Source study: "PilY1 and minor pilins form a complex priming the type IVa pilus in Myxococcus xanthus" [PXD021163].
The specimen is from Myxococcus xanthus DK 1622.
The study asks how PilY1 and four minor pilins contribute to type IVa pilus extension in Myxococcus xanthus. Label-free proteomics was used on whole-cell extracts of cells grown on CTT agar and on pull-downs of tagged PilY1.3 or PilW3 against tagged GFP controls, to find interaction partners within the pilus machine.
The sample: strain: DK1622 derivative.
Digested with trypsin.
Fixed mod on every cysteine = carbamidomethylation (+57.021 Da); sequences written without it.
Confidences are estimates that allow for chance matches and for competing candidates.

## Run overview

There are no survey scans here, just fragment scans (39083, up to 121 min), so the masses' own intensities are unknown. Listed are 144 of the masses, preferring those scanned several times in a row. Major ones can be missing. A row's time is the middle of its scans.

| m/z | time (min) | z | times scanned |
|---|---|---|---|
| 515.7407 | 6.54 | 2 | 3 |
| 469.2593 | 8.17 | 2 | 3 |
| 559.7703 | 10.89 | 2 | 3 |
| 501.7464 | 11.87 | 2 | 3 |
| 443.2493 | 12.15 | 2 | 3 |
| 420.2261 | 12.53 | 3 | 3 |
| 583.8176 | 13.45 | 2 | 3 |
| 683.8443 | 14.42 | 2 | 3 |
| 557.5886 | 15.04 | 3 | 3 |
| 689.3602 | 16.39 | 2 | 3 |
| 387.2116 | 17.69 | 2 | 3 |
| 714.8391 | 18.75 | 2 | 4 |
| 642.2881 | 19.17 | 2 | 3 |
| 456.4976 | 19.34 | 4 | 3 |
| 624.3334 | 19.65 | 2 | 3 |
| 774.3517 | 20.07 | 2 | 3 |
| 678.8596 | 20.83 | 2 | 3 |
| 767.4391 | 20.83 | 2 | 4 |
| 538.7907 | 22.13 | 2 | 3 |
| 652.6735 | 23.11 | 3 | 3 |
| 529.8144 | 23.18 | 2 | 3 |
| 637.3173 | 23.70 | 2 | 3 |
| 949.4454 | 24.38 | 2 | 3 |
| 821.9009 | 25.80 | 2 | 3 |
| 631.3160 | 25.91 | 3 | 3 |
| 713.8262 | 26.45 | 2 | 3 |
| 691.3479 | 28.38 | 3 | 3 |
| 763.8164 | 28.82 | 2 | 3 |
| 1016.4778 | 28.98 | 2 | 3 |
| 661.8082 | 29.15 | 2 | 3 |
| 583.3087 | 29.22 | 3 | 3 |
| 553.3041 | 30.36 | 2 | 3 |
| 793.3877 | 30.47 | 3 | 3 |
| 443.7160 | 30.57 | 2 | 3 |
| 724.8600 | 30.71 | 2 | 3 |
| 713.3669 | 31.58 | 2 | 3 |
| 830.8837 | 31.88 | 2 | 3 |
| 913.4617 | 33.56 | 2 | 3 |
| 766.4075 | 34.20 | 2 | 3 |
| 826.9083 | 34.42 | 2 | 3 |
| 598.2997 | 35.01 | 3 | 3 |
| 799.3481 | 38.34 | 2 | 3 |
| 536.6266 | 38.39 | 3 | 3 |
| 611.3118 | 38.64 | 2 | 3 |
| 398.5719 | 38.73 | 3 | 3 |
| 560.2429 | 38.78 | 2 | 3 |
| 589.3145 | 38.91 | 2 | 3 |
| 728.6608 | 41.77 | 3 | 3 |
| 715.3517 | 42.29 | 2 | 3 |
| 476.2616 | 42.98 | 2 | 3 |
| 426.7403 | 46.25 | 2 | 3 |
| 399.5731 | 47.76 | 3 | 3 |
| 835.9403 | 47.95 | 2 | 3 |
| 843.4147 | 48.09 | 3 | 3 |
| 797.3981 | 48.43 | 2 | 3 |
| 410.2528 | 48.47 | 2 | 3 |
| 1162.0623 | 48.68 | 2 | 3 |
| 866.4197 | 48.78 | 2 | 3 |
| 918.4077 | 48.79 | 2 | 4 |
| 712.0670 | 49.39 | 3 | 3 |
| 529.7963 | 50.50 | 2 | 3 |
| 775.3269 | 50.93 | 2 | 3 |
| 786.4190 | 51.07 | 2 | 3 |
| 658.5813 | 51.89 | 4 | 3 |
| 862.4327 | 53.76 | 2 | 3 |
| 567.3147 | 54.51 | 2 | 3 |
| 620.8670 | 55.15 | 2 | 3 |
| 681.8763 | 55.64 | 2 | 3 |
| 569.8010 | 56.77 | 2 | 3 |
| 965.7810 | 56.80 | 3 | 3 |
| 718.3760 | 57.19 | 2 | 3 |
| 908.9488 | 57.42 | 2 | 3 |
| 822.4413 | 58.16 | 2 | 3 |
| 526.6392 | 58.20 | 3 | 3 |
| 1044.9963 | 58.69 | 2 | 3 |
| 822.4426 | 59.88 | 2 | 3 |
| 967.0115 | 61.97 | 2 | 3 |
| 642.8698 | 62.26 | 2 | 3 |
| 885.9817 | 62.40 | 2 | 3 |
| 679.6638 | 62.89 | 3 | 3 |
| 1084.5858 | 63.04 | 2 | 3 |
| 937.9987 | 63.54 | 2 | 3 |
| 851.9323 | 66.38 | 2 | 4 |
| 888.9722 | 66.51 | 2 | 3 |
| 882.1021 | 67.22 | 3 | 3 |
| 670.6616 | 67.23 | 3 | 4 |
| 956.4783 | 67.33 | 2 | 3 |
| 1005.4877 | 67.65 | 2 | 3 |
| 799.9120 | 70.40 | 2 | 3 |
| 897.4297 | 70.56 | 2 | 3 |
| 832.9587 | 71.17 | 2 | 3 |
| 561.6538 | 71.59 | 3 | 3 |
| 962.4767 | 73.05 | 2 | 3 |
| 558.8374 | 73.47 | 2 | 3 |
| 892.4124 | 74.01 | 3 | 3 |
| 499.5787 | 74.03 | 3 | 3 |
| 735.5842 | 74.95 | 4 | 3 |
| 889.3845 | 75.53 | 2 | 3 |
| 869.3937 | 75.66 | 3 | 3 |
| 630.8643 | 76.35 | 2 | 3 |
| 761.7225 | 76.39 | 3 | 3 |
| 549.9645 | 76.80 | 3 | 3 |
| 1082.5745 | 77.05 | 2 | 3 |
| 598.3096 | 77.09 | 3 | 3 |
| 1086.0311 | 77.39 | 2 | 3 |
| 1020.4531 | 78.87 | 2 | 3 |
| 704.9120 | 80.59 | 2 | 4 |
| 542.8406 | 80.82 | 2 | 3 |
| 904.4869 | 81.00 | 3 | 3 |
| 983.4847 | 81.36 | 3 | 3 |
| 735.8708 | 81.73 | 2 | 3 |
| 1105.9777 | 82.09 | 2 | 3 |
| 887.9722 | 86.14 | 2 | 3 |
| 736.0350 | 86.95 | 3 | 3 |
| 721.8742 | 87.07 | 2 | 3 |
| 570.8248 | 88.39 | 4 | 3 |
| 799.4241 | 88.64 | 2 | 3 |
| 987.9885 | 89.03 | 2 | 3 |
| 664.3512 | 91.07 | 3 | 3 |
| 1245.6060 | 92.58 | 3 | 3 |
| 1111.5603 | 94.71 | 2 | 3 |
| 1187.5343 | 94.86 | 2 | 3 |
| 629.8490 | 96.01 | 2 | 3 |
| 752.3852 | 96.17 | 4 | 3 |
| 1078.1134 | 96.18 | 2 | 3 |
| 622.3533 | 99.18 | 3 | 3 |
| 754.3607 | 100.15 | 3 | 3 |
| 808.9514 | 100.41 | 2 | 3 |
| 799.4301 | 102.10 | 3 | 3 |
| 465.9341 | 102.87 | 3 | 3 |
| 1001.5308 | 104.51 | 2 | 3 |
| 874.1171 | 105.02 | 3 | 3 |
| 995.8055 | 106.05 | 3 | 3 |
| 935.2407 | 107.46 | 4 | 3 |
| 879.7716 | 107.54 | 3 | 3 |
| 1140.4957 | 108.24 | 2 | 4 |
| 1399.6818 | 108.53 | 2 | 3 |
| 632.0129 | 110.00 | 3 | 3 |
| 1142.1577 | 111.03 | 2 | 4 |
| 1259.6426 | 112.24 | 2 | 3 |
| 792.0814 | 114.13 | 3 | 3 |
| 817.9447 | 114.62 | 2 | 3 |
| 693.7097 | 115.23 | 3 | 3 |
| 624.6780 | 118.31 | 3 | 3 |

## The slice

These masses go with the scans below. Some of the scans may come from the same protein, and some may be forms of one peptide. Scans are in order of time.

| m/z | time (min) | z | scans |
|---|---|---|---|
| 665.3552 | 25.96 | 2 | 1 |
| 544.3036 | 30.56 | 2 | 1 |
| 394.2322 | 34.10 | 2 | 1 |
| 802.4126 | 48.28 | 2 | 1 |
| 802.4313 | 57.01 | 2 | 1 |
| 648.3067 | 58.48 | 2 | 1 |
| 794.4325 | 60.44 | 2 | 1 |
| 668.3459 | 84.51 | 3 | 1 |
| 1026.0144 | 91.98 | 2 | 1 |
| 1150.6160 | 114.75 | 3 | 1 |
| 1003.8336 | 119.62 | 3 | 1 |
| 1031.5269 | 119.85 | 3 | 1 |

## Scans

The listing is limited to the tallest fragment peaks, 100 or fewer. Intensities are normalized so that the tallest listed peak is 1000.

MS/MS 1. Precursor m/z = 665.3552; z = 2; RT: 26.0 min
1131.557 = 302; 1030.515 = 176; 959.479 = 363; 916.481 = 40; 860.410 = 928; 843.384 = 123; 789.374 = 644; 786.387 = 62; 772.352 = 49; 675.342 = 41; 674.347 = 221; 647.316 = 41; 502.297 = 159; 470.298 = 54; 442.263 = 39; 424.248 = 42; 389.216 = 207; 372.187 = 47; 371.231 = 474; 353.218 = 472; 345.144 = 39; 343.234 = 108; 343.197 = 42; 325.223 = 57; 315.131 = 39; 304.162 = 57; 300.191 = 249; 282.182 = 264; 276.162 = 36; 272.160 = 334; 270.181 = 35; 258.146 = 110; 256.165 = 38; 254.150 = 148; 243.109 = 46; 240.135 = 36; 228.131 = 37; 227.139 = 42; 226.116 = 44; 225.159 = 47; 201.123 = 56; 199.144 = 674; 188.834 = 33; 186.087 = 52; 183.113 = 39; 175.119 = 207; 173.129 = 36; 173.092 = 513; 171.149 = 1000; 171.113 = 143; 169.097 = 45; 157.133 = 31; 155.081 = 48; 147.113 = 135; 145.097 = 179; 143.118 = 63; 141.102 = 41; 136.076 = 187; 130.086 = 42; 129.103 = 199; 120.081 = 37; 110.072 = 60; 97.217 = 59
Candidate: VVTAVAN[+0.9840]GDLNQK
Match confidence: 95%
Source protein: histidine kinase (MXAN_6735, Q1CXM1)
Annotated peaks: 147.113 [y(1) +K]; 389.216 [y(3) +NQ]; 502.297 [y(4) +L]; 674.347 [y(6) +GD]; 789.374 [y(7) +N[+0.9840]]; 860.410 [y(8) +A]; 959.479 [y(9) +V]; 1030.515 [y(10) +A]; 1131.557 [y(11) +T]; 199.144 [b(2) +VV]; 300.191 [b(3) +T]; 371.231 [b(4) +A]; 470.298 [b(5) +V]; 129.103 [y(1)-H2O]; 130.086 [y(1)-NH3]; 258.146 [y(2)-NH3]; 372.187 [y(3)-NH3]; 772.352 [y(7)-NH3]; 843.384 [y(8)-NH3]; 282.182 [b(3)-H2O]; 353.218 [b(4)-H2O]; 171.149 [a(2)]; 343.234 [a(4)]; 143.118 [int(AV-CO)]; 145.097 [int(TA-CO)]; 155.081 [int(TA-H2O)]; 171.113 [int(AV)]; 173.092 [int(TA)]; 173.129 [int(VT-CO)]; 183.113 [int(VT-H2O)]; 201.123 [int(VT)]; 243.109 [int(NQ)]; 254.150 [int(VTA-H2O)]; 272.160 [int(VTA)]; 343.197 [int(TAVA)]

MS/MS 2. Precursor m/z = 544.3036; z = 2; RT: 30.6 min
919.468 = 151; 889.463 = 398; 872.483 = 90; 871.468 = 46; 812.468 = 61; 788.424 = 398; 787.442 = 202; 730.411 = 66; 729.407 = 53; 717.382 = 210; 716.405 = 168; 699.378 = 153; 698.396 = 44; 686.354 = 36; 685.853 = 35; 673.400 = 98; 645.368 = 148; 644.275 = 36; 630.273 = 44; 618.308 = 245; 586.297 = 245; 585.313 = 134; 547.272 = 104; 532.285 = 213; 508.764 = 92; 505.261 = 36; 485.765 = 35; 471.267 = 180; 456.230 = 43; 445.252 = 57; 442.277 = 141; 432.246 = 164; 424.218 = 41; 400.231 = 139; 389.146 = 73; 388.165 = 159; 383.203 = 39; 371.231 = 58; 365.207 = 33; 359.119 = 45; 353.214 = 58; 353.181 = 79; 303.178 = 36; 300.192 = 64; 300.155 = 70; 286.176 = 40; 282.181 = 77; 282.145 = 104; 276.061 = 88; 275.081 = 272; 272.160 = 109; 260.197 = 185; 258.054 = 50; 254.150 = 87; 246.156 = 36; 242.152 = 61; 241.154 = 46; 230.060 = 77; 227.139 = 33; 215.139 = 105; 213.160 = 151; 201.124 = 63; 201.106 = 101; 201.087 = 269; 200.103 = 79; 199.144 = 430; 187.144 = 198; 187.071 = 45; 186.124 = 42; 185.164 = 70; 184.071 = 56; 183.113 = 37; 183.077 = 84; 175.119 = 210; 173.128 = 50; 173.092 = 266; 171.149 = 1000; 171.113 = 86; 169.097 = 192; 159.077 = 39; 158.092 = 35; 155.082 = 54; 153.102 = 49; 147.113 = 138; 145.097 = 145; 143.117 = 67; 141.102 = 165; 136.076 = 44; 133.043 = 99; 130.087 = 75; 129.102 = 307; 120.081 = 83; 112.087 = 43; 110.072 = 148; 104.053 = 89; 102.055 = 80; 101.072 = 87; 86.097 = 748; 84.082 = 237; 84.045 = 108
Candidate: VVTAVAN[+0.9840]GDLK
Match confidence: 99%
Source protein: histidine kinase (MXAN_6735, Q1CXM1)
Annotated peaks: 147.113 [y(1) +K]; 260.197 [y(2) +L]; 432.246 [y(4) +GD]; 547.272 [y(5) +N[+0.9840]]; 618.308 [y(6) +A]; 717.382 [y(7) +V]; 889.463 [y(9) +TA]; 199.144 [b(2) +VV]; 300.192 [b(3) +T]; 371.231 [b(4) +A]; 129.102 [y(1)-H2O]; 130.087 [y(1)-NH3]; 485.765 [y(10)-H2O^2+]; 282.181 [b(3)-H2O]; 171.149 [a(2)]; 242.152 [int(AVA)]; 254.150 [int(VTA-H2O)]; 272.160 [int(VTA)]; 359.119 [int(AN[+0.9840]GD)]; 84.082 [immonium K-NH3]; 86.097 [immonium L/I]

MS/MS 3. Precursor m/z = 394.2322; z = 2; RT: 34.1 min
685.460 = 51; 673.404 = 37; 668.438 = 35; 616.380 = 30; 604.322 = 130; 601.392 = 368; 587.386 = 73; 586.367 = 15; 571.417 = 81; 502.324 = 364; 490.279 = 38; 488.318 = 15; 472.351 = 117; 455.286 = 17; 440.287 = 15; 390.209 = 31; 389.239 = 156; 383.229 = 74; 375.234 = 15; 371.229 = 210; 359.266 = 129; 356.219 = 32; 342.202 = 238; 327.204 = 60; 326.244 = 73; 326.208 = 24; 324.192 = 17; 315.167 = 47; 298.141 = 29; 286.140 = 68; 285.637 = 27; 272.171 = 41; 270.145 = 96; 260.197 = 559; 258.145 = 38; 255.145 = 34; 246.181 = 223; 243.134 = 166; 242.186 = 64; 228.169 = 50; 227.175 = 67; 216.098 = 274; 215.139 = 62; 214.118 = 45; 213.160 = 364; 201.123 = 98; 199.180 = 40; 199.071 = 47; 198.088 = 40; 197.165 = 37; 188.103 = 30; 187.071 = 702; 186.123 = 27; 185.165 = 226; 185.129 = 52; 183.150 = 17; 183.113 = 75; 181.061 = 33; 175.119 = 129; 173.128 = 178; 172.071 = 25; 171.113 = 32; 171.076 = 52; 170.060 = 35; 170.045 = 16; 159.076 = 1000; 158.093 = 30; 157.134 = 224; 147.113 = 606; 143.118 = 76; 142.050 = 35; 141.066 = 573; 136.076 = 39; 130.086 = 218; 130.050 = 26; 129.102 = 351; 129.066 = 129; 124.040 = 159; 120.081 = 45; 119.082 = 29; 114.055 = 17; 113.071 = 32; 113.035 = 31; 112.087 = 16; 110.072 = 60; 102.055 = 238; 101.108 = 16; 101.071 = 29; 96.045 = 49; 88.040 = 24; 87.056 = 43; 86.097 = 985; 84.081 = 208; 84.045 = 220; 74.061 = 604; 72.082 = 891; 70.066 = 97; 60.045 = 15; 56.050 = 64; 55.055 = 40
Candidate: GEVLELK
Match confidence: 95%
Source protein: histidine kinase (MXAN_6735, Q1CXM1)
Annotated peaks: 147.113 [y(1) +K]; 260.197 [y(2) +L]; 389.239 [y(3) +E]; 502.324 [y(4) +L]; 601.392 [y(5) +V]; 187.071 [b(2) +GE]; 286.140 [b(3) +V]; 129.102 [y(1)-H2O]; 130.086 [y(1)-NH3]; 242.186 [y(2)-H2O]; 371.229 [y(3)-H2O]; 159.076 [a(2)]; 258.145 [a(3)]; 185.165 [int(VL-CO)]; 213.160 [int(VL)]; 215.139 [int(LE-CO)]; 243.134 [int(LE)]; 324.192 [int(EVL-H2O)]; 342.202 [int(EVL)]; 356.219 [int(LEL)]; 455.286 [int(VLEL)]; 72.082 [immonium V]; 84.045 [immonium E-H2O]; 84.081 [immonium K-NH3]; 86.097 [immonium L/I]; 101.108 [immonium K]; 102.055 [immonium E]
Likely also present: TNVLIVK, 2+, precursor 393.76. Ions: 216.098 [b(2)]; 246.181 [y(2)]; 315.167 [b(3)]; 359.266 [y(3)]; 472.351 [y(4)]; 571.417 [y(5)]; 685.460 [y(6)]

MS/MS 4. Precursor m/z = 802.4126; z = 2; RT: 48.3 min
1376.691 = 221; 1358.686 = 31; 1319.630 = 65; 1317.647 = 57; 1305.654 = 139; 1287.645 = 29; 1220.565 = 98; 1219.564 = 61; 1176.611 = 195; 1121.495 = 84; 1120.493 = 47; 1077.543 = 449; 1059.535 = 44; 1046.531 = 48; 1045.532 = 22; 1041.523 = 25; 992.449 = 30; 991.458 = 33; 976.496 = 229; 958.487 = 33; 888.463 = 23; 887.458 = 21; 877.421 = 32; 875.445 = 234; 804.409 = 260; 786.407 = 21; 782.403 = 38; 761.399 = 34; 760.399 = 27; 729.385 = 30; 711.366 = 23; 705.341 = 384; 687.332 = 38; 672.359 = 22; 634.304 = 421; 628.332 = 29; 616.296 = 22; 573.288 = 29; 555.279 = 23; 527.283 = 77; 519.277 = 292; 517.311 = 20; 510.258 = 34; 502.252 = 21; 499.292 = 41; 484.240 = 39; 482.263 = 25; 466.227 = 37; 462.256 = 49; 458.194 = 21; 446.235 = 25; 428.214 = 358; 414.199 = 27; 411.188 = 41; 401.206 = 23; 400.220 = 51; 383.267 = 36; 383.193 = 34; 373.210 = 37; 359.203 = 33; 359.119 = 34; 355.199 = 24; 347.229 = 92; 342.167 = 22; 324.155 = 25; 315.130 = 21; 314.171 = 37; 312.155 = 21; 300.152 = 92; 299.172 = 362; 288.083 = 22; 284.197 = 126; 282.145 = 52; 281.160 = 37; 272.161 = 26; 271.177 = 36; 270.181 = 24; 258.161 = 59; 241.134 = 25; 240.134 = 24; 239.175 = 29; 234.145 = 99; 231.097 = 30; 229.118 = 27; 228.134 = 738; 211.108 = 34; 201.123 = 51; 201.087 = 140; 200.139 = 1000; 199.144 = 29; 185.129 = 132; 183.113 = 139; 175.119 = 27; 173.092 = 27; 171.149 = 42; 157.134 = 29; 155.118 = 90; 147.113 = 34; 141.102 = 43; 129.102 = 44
Candidate: NIAEVTTAVAN[+0.9840]GDLSK
Match confidence: 99%
Source protein: histidine kinase (MXAN_6735, Q1CXM1)
Annotated peaks: 147.113 [y(1) +K]; 234.145 [y(2) +S]; 347.229 [y(3) +L]; 462.256 [y(4) +D]; 519.277 [y(5) +G]; 634.304 [y(6) +N[+0.9840]]; 705.341 [y(7) +A]; 804.409 [y(8) +V]; 875.445 [y(9) +A]; 976.496 [y(10) +T]; 1077.543 [y(11) +T]; 1176.611 [y(12) +V]; 1305.654 [y(13) +E]; 1376.691 [y(14) +A]; 228.134 [b(2) +NI]; 299.172 [b(3) +A]; 428.214 [b(4) +E]; 527.283 [b(5) +V]; 628.332 [b(6) +T]; 129.102 [y(1)-H2O]; 502.252 [y(5)-NH3]; 616.296 [y(6)-H2O]; 687.332 [y(7)-H2O]; 786.407 [y(8)-H2O]; 958.487 [y(10)-H2O]; 1059.535 [y(11)-H2O]; 1287.645 [y(13)-H2O]; 1358.686 [y(14)-H2O]; 211.108 [b(2)-NH3]; 281.160 [b(3)-H2O]; 282.145 [b(3)-NH3]; 411.188 [b(4)-NH3]; 510.258 [b(5)-NH3]; 711.366 [b(7)-H2O]; 782.403 [b(8)-H2O]; 200.139 [a(2)]; 271.177 [a(3)]; 400.220 [a(4)]; 157.134 [int(IA-CO)]; 173.092 [int(TA)]; 183.113 [int(VT-H2O)]; 185.129 [int(IA)]; 201.087 [int(AE)]; 201.123 [int(VT)]; 229.118 [int(EV)]; 272.161 [int(TAV)]; 288.083 [int(N[+0.9840]GD)]; 314.171 [int(IAE)]; 359.119 [int(AN[+0.9840]GD)]; 373.210 [int(VTTA)]; 401.206 [int(AEVT)]

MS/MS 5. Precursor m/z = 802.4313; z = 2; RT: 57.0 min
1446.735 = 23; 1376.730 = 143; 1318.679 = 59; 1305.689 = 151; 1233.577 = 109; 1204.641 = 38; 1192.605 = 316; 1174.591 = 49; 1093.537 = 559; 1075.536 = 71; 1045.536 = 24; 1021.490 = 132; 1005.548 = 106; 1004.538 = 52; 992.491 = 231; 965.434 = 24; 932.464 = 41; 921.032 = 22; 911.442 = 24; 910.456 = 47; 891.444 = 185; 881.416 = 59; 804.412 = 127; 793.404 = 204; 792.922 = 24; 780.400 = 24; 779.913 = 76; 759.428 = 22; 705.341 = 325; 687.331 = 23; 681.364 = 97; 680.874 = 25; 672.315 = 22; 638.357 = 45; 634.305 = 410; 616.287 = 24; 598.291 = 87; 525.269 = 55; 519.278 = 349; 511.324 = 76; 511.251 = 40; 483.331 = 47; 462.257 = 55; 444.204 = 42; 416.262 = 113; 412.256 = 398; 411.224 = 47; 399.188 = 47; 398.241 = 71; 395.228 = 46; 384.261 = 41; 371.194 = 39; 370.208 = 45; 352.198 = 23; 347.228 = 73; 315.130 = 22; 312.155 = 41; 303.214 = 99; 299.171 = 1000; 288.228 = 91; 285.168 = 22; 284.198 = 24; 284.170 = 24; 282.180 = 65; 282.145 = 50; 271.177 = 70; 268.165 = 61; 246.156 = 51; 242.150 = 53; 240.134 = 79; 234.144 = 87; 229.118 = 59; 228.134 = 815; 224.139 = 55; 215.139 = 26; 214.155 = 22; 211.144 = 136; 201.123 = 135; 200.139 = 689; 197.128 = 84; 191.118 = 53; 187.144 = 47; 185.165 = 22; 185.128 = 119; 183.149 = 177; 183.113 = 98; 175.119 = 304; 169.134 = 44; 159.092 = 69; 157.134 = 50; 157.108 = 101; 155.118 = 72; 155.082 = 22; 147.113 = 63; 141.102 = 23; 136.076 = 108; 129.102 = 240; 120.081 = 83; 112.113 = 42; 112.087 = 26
Candidate: NIALVTTSVAN[+0.9840]GDLSK
Match confidence: 99%
Source protein: histidine kinase (MXAN_6735, Q1CXM1)
Annotated peaks: 147.113 [y(1) +K]; 234.144 [y(2) +S]; 347.228 [y(3) +L]; 462.257 [y(4) +D]; 519.278 [y(5) +G]; 634.305 [y(6) +N[+0.9840]]; 705.341 [y(7) +A]; 804.412 [y(8) +V]; 891.444 [y(9) +S]; 992.491 [y(10) +T]; 1093.537 [y(11) +T]; 1192.605 [y(12) +V]; 1305.689 [y(13) +L]; 1376.730 [y(14) +A]; 228.134 [b(2) +NI]; 299.171 [b(3) +A]; 412.256 [b(4) +L]; 511.324 [b(5) +V]; 129.102 [y(1)-H2O]; 616.287 [y(6)-H2O]; 687.331 [y(7)-H2O]; 1075.536 [y(11)-H2O]; 1174.591 [y(12)-H2O]; 282.145 [b(3)-NH3]; 395.228 [b(4)-NH3]; 200.139 [a(2)]; 271.177 [a(3)]; 384.261 [a(4)]; 483.331 [a(5)]; 157.134 [int(IA-CO)]; 183.113 [int(VT-H2O)]; 185.128 [int(IA)]; 201.123 [int(VT)]; 229.118 [int(DL)]; 284.198 [int(ALV)]

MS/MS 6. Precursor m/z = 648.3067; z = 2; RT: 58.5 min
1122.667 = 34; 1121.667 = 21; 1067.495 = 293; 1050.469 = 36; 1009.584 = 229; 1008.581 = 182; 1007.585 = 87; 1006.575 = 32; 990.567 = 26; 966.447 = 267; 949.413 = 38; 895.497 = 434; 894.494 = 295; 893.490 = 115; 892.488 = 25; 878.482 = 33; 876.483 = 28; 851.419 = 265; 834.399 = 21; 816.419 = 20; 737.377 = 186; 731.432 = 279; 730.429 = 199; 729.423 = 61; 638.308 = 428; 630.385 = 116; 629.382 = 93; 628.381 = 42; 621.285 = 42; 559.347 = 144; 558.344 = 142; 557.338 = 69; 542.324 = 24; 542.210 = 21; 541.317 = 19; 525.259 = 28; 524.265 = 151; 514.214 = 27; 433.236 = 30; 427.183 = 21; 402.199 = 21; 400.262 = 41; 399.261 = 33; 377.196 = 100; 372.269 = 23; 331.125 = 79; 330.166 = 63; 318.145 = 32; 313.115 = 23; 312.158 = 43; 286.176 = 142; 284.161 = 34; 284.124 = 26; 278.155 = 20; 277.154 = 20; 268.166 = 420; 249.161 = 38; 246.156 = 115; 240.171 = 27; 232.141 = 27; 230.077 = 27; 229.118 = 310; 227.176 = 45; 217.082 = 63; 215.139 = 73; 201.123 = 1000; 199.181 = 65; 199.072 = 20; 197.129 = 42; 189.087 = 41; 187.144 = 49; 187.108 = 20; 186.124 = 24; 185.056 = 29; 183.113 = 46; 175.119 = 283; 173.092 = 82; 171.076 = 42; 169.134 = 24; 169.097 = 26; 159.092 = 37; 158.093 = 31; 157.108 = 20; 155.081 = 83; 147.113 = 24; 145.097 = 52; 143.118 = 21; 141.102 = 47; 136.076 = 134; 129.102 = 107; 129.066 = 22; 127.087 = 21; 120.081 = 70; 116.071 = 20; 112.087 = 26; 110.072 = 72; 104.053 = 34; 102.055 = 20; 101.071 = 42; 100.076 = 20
Candidate: DLTDNVNFMAR
Match confidence: 99%
Source protein: histidine kinase (MXAN_6735, Q1CXM1)
Annotated peaks: 175.119 [y(1) +R]; 246.156 [y(2) +A]; 377.196 [y(3) +M]; 524.265 [y(4) +F]; 638.308 [y(5) +N]; 737.377 [y(6) +V]; 851.419 [y(7) +N]; 966.447 [y(8) +D]; 1067.495 [y(9) +T]; 229.118 [b(2) +DL]; 330.166 [b(3) +T]; 157.108 [y(1)-H2O]; 158.093 [y(1)-NH3]; 621.285 [y(5)-NH3]; 834.399 [y(7)-NH3]; 949.413 [y(8)-NH3]; 312.158 [b(3)-H2O]; 427.183 [b(4)-H2O]; 542.210 [b(5)-NH3]; 201.123 [a(2)]; 187.144 [int(LT-CO)]; 189.087 [int(TD-CO)]; 197.129 [int(LT-H2O)]; 199.072 [int(TD-H2O)]; 215.139 [int(LT)]; 217.082 [int(TD)]; 230.077 [int(DN)]; 313.115 [int(TDN-H2O)]; 331.125 [int(TDN)]; 104.053 [immonium M]; 112.087 [immonium R-NH3]; 120.081 [immonium F]

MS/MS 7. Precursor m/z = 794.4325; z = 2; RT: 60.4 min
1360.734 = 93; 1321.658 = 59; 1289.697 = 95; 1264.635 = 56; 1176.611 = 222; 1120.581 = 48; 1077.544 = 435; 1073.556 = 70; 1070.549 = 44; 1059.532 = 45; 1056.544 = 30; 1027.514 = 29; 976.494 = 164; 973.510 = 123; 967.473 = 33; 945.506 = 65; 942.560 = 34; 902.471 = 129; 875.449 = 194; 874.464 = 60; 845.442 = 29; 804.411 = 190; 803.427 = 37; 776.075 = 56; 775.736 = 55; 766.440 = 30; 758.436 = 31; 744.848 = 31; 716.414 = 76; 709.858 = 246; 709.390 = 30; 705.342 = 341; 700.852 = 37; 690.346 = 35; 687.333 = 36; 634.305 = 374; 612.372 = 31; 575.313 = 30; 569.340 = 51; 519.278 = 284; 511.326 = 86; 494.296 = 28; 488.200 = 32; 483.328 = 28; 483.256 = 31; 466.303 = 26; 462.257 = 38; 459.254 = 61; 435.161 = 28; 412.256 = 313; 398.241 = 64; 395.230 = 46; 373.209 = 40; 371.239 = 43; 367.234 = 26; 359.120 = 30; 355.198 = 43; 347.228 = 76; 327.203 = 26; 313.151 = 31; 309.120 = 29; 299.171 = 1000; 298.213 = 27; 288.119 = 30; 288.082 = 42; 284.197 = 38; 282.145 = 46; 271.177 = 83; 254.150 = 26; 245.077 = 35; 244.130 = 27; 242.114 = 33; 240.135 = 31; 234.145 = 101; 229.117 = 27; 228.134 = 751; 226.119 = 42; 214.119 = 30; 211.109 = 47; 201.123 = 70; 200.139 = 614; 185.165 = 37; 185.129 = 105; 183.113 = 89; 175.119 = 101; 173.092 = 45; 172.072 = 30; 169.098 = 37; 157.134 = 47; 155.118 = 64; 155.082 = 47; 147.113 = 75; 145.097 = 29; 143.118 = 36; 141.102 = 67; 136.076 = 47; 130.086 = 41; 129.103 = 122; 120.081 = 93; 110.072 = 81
Candidate: NIALVTTAVAN[+0.9840]GDLSK
Match confidence: 99%
Source protein: histidine kinase (MXAN_6735, Q1CXM1)
Annotated peaks: 147.113 [y(1) +K]; 234.145 [y(2) +S]; 347.228 [y(3) +L]; 462.257 [y(4) +D]; 519.278 [y(5) +G]; 634.305 [y(6) +N[+0.9840]]; 705.342 [y(7) +A]; 804.411 [y(8) +V]; 875.449 [y(9) +A]; 976.494 [y(10) +T]; 1077.544 [y(11) +T]; 1176.611 [y(12) +V]; 1289.697 [y(13) +L]; 1360.734 [y(14) +A]; 228.134 [b(2) +NI]; 299.171 [b(3) +A]; 412.256 [b(4) +L]; 511.326 [b(5) +V]; 612.372 [b(6) +T]; 129.103 [y(1)-H2O]; 130.086 [y(1)-NH3]; 687.333 [y(7)-H2O]; 1059.532 [y(11)-H2O]; 211.109 [b(2)-NH3]; 282.145 [b(3)-NH3]; 395.230 [b(4)-NH3]; 494.296 [b(5)-NH3]; 766.440 [b(8)-H2O]; 200.139 [a(2)]; 271.177 [a(3)]; 483.328 [a(5)]; 145.097 [int(TA-CO)]; 155.082 [int(TA-H2O)]; 157.134 [int(IA-CO)]; 173.092 [int(TA)]; 183.113 [int(VT-H2O)]; 185.129 [int(IA)]; 201.123 [int(VT)]; 229.117 [int(DL)]; 284.197 [int(ALV)]; 288.082 [int(N[+0.9840]GD)]; 298.213 [int(IAL)]; 359.120 [int(AN[+0.9840]GD)]; 373.209 [int(VTTA)]

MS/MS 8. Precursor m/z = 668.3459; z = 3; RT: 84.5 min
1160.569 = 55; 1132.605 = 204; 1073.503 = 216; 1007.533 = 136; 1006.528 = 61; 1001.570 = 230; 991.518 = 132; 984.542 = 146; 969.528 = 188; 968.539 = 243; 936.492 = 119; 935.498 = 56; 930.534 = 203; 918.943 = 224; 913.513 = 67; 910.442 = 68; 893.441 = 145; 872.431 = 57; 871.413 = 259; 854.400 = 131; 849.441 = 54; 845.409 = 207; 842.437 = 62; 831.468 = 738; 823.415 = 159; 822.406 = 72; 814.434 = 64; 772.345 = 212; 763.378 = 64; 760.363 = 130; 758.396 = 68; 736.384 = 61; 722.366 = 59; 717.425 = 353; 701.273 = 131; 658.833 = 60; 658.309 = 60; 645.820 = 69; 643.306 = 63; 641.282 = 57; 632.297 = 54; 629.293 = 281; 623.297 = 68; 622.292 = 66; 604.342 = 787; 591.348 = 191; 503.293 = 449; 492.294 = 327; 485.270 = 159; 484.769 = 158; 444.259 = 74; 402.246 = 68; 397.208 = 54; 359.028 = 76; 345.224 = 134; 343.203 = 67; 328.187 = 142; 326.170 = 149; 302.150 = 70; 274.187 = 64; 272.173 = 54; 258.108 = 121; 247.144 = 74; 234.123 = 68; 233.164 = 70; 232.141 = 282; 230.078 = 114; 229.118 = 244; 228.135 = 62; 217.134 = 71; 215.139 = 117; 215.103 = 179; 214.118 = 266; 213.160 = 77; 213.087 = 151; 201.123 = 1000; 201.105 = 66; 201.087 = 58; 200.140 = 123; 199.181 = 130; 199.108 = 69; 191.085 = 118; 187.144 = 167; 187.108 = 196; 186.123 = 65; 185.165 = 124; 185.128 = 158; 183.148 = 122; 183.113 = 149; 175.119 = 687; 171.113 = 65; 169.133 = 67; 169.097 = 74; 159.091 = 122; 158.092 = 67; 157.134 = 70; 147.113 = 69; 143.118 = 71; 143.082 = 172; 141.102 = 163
Candidate: DLTDNVNVMAVNLTTQVR
Match confidence: 99%
Source protein: histidine kinase (MXAN_6735, Q1CXM1)
Annotated peaks: 175.119 [y(1) +R]; 274.187 [y(2) +V]; 402.246 [y(3) +Q]; 503.293 [y(4) +T]; 604.342 [y(5) +T]; 717.425 [y(6) +L]; 831.468 [y(7) +N]; 930.534 [y(8) +V]; 1001.570 [y(9) +A]; 1132.605 [y(10) +M]; 229.118 [b(2) +DL]; 658.309 [b(6)]; 772.345 [b(7) +N]; 871.413 [b(8) +V]; 1073.503 [b(10) +MA]; 158.092 [y(1)-NH3]; 814.434 [y(7)-NH3]; 913.513 [y(8)-NH3]; 984.542 [y(9)-NH3]; 935.498 [y(17)-H2O^2+]; 641.282 [b(6)-NH3]; 854.400 [b(8)-NH3]; 201.123 [a(2)]; 143.118 [int(AV-CO)]; 171.113 [int(AV)]; 186.123 [int(NV-CO)]; 187.144 [int(LT-CO)]; 200.140 [int(NL-CO)]; 214.118 [int(NV)]; 215.139 [int(LT)]; 228.135 [int(NL)]; 230.078 [int(DN)]; 302.150 [int(VMA)]

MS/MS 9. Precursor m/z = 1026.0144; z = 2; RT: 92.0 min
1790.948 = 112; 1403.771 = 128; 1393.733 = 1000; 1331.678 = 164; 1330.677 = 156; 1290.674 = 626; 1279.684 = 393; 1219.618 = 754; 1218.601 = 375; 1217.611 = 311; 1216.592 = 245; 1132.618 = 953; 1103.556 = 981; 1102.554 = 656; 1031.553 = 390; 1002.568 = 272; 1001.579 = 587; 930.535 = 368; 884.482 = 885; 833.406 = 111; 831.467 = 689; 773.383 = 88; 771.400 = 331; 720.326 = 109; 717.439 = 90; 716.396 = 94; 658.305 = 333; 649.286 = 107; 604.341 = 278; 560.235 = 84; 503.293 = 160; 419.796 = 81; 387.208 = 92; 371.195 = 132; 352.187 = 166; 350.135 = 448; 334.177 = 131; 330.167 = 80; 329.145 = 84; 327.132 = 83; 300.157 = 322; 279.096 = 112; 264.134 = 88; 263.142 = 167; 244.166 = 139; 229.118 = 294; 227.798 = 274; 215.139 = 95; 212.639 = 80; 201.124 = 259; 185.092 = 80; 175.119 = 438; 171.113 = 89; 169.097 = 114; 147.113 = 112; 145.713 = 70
Candidate: DLTDNVNFMAVNLTTQVR
Match confidence: 99%
Source protein: histidine kinase (MXAN_6735, Q1CXM1)
Annotated peaks: 175.119 [y(1) +R]; 503.293 [y(4) +TQV]; 604.341 [y(5) +T]; 831.467 [y(7) +NL]; 930.535 [y(8) +V]; 1001.579 [y(9) +A]; 1132.618 [y(10) +M]; 1279.684 [y(11) +F]; 1393.733 [y(12) +N]; 229.118 [b(2) +DL]; 330.167 [b(3) +T]; 658.305 [b(6) +DNV]; 201.124 [a(2)]; 329.145 [int(DNV)]

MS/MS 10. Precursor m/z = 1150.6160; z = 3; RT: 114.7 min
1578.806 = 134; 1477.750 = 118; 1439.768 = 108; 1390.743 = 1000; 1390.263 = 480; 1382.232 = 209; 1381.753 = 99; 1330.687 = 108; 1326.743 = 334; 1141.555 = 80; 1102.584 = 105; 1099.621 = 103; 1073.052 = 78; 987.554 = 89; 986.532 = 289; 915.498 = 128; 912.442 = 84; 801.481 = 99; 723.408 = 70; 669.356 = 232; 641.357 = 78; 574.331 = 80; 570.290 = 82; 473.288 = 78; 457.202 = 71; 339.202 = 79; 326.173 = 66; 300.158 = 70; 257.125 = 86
Candidate: LGAQAEVPGVAGTWKDLTNNVNLLANNLTAQVR via the M+2 peak
Match confidence: 50%
Other possibilities: LGAQAEVPGVAGTWKDLTN[+0.9840]NVNLLANNLTAQVR via the M+1 peak, probability 20%; LGAQAEVPGVAGTWKDLTNN[+0.9840]VNLLANNLTAQVR via the M+1 peak, probability 20%
The extra dalton could be deamidation or an isotope peak.
Source protein: histidine kinase (MXAN_6735, Q1CXM1)
Annotated peaks (first sequence): 473.288 [y(4)]; 574.331 [y(5) +T]; 915.498 [y(8) +NNL]; 986.532 [y(9) +A]; 1099.621 [y(10) +L]; 1326.743 [y(12) +NL]; 1390.263 [y(26)^2+]; 1439.768 [y(27)^2+ +V]; 570.290 [b(6)]; 669.356 [b(7) +V]; 1381.753 [y(26)-NH3^2+]; 1578.806 [b(31)-H2O^2+]; 257.125 [int(GAQ)]; 300.158 [int(AEV)]; 326.173 [int(EVP)]

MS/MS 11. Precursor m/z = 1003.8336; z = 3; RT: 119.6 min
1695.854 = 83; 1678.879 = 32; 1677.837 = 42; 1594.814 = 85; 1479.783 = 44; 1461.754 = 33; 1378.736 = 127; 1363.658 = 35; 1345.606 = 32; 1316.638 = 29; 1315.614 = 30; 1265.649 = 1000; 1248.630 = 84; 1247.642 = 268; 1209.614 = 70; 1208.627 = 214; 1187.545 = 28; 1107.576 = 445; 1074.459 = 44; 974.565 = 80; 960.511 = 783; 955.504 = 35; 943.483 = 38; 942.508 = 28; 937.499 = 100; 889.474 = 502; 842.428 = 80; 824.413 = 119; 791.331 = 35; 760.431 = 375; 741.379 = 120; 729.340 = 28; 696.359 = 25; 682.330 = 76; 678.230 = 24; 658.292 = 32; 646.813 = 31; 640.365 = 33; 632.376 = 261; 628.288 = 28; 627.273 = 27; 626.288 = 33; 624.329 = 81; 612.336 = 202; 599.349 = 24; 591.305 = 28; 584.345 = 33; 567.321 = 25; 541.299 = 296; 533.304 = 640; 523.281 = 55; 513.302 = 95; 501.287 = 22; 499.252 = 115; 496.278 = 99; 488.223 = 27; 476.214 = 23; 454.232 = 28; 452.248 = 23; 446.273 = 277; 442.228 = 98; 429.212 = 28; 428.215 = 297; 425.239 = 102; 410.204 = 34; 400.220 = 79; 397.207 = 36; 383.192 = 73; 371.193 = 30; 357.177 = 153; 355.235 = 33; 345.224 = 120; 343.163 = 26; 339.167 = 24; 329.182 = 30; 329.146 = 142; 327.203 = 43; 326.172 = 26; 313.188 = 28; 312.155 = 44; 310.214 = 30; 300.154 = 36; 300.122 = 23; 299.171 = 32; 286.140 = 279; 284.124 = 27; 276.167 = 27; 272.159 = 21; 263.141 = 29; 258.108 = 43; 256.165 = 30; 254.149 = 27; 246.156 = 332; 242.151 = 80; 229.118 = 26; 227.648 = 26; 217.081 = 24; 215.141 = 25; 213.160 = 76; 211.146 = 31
Candidate: GEVAALAETINNMTDTLGTFAEQVSTVAR
Match confidence: 99%
Source protein: histidine kinase (MXAN_6735, Q1CXM1)
Annotated peaks: 246.156 [y(2) +AR]; 345.224 [y(3) +V]; 446.273 [y(4) +T]; 533.304 [y(5) +S]; 632.376 [y(6) +V]; 760.431 [y(7) +Q]; 889.474 [y(8) +E]; 960.511 [y(9) +A]; 1107.576 [y(10) +F]; 1208.627 [y(11) +T]; 1265.649 [y(12) +G]; 1378.736 [y(13) +L]; 1479.783 [y(14) +T]; 1594.814 [y(15) +D]; 1695.854 [y(16) +T]; 286.140 [b(3) +GEV]; 357.177 [b(4) +A]; 428.215 [b(5) +A]; 541.299 [b(6) +L]; 612.336 [b(7) +A]; 741.379 [b(8) +E]; 842.428 [b(9) +T]; 955.504 [b(10) +I]; 942.508 [y(9)-H2O]; 943.483 [y(9)-NH3]; 1247.642 [y(12)-H2O]; 1248.630 [y(12)-NH3]; 624.329 [y(12)-H2O^2+]; 1677.837 [y(16)-H2O]; 339.167 [b(4)-H2O]; 410.204 [b(5)-H2O]; 824.413 [b(9)-H2O]; 937.499 [b(10)-H2O]; 329.182 [a(4)]; 400.220 [a(5)]; 513.302 [a(6)]; 215.141 [int(TI)]; 217.081 [int(TD)]; 229.118 [int(EV)]; 242.151 [int(VAA)]; 254.149 [int(TLG-H2O)]; 256.165 [int(AAL)]; 258.108 [int(EQ)]; 272.159 [int(TLG)]; 300.154 [int(EVA)]; 327.203 [int(AALA)]; 329.146 [int(AEQ)]; 355.235 [int(VAAL)]; 371.193 [int(EVAA)]; 476.214 [int(FAEQ)]

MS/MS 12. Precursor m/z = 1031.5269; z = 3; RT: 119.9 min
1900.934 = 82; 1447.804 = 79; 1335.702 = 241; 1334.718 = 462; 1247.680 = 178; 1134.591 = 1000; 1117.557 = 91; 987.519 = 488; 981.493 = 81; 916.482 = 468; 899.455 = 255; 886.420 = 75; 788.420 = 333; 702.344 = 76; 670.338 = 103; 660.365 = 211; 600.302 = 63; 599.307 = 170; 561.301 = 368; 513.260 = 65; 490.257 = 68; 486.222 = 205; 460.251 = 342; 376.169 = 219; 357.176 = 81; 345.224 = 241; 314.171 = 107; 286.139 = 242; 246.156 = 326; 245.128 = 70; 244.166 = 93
Candidate: GEVAELADTINAMTQTLSIFAQQVTDVAR
Match confidence: 99%
Source protein: histidine kinase (MXAN_6735, Q1CXM1)
Annotated peaks: 246.156 [y(2) +AR]; 345.224 [y(3) +V]; 460.251 [y(4) +D]; 561.301 [y(5) +T]; 660.365 [y(6) +V]; 788.420 [y(7) +Q]; 916.482 [y(8) +Q]; 987.519 [y(9) +A]; 1134.591 [y(10) +F]; 1247.680 [y(11) +I]; 1334.718 [y(12) +S]; 1447.804 [y(13) +L]; 286.139 [b(3) +GEV]; 357.176 [b(4) +A]; 486.222 [b(5) +E]; 599.307 [b(6) +L]; 670.338 [b(7) +A]; 886.420 [b(9) +DT]; 899.455 [y(8)-NH3]; 1117.557 [y(10)-NH3]; 981.493 [b(10)-H2O]; 314.171 [int(AEL)]

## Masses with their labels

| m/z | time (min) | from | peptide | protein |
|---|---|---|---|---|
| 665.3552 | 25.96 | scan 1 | VVTAVAN[+0.9840]GDLNQK | histidine kinase (Q1CXM1) |
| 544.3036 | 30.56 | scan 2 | VVTAVAN[+0.9840]GDLK | histidine kinase (Q1CXM1) |
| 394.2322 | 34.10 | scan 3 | GEVLELK | histidine kinase (Q1CXM1) |
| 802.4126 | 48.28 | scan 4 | NIAEVTTAVAN[+0.9840]GDLSK | histidine kinase (Q1CXM1) |
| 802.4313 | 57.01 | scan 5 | NIALVTTSVAN[+0.9840]GDLSK | histidine kinase (Q1CXM1) |
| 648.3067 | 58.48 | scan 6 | DLTDNVNFMAR | histidine kinase (Q1CXM1) |
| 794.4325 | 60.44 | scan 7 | NIALVTTAVAN[+0.9840]GDLSK | histidine kinase (Q1CXM1) |
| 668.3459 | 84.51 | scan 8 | DLTDNVNVMAVNLTTQVR | histidine kinase (Q1CXM1) |
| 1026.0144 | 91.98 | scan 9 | DLTDNVNFMAVNLTTQVR | histidine kinase (Q1CXM1) |
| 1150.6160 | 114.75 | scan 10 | LGAQAEVPGVAGTWKDLTNNVNLLANNLTAQVR via the M+2 peak (uncertain) | histidine kinase (Q1CXM1) |
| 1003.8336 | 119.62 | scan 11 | GEVAALAETINNMTDTLGTFAEQVSTVAR | histidine kinase (Q1CXM1) |
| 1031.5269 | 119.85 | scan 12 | GEVAELADTINAMTQTLSIFAQQVTDVAR | histidine kinase (Q1CXM1) |

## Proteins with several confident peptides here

- Scans 1, 2, 3, 4, 5, 6, 7, 8, 9, 10, 11 and 12: 12 peptides of histidine kinase (MXAN_6735, Q1CXM1). These scans cover residues 494-500, 563-578, 637-654, 678-706, 821-838, 843-855, 898-946, 1207-1222, 1281-1291, 1303-1313 and 1322-1350 of its 2478 residues.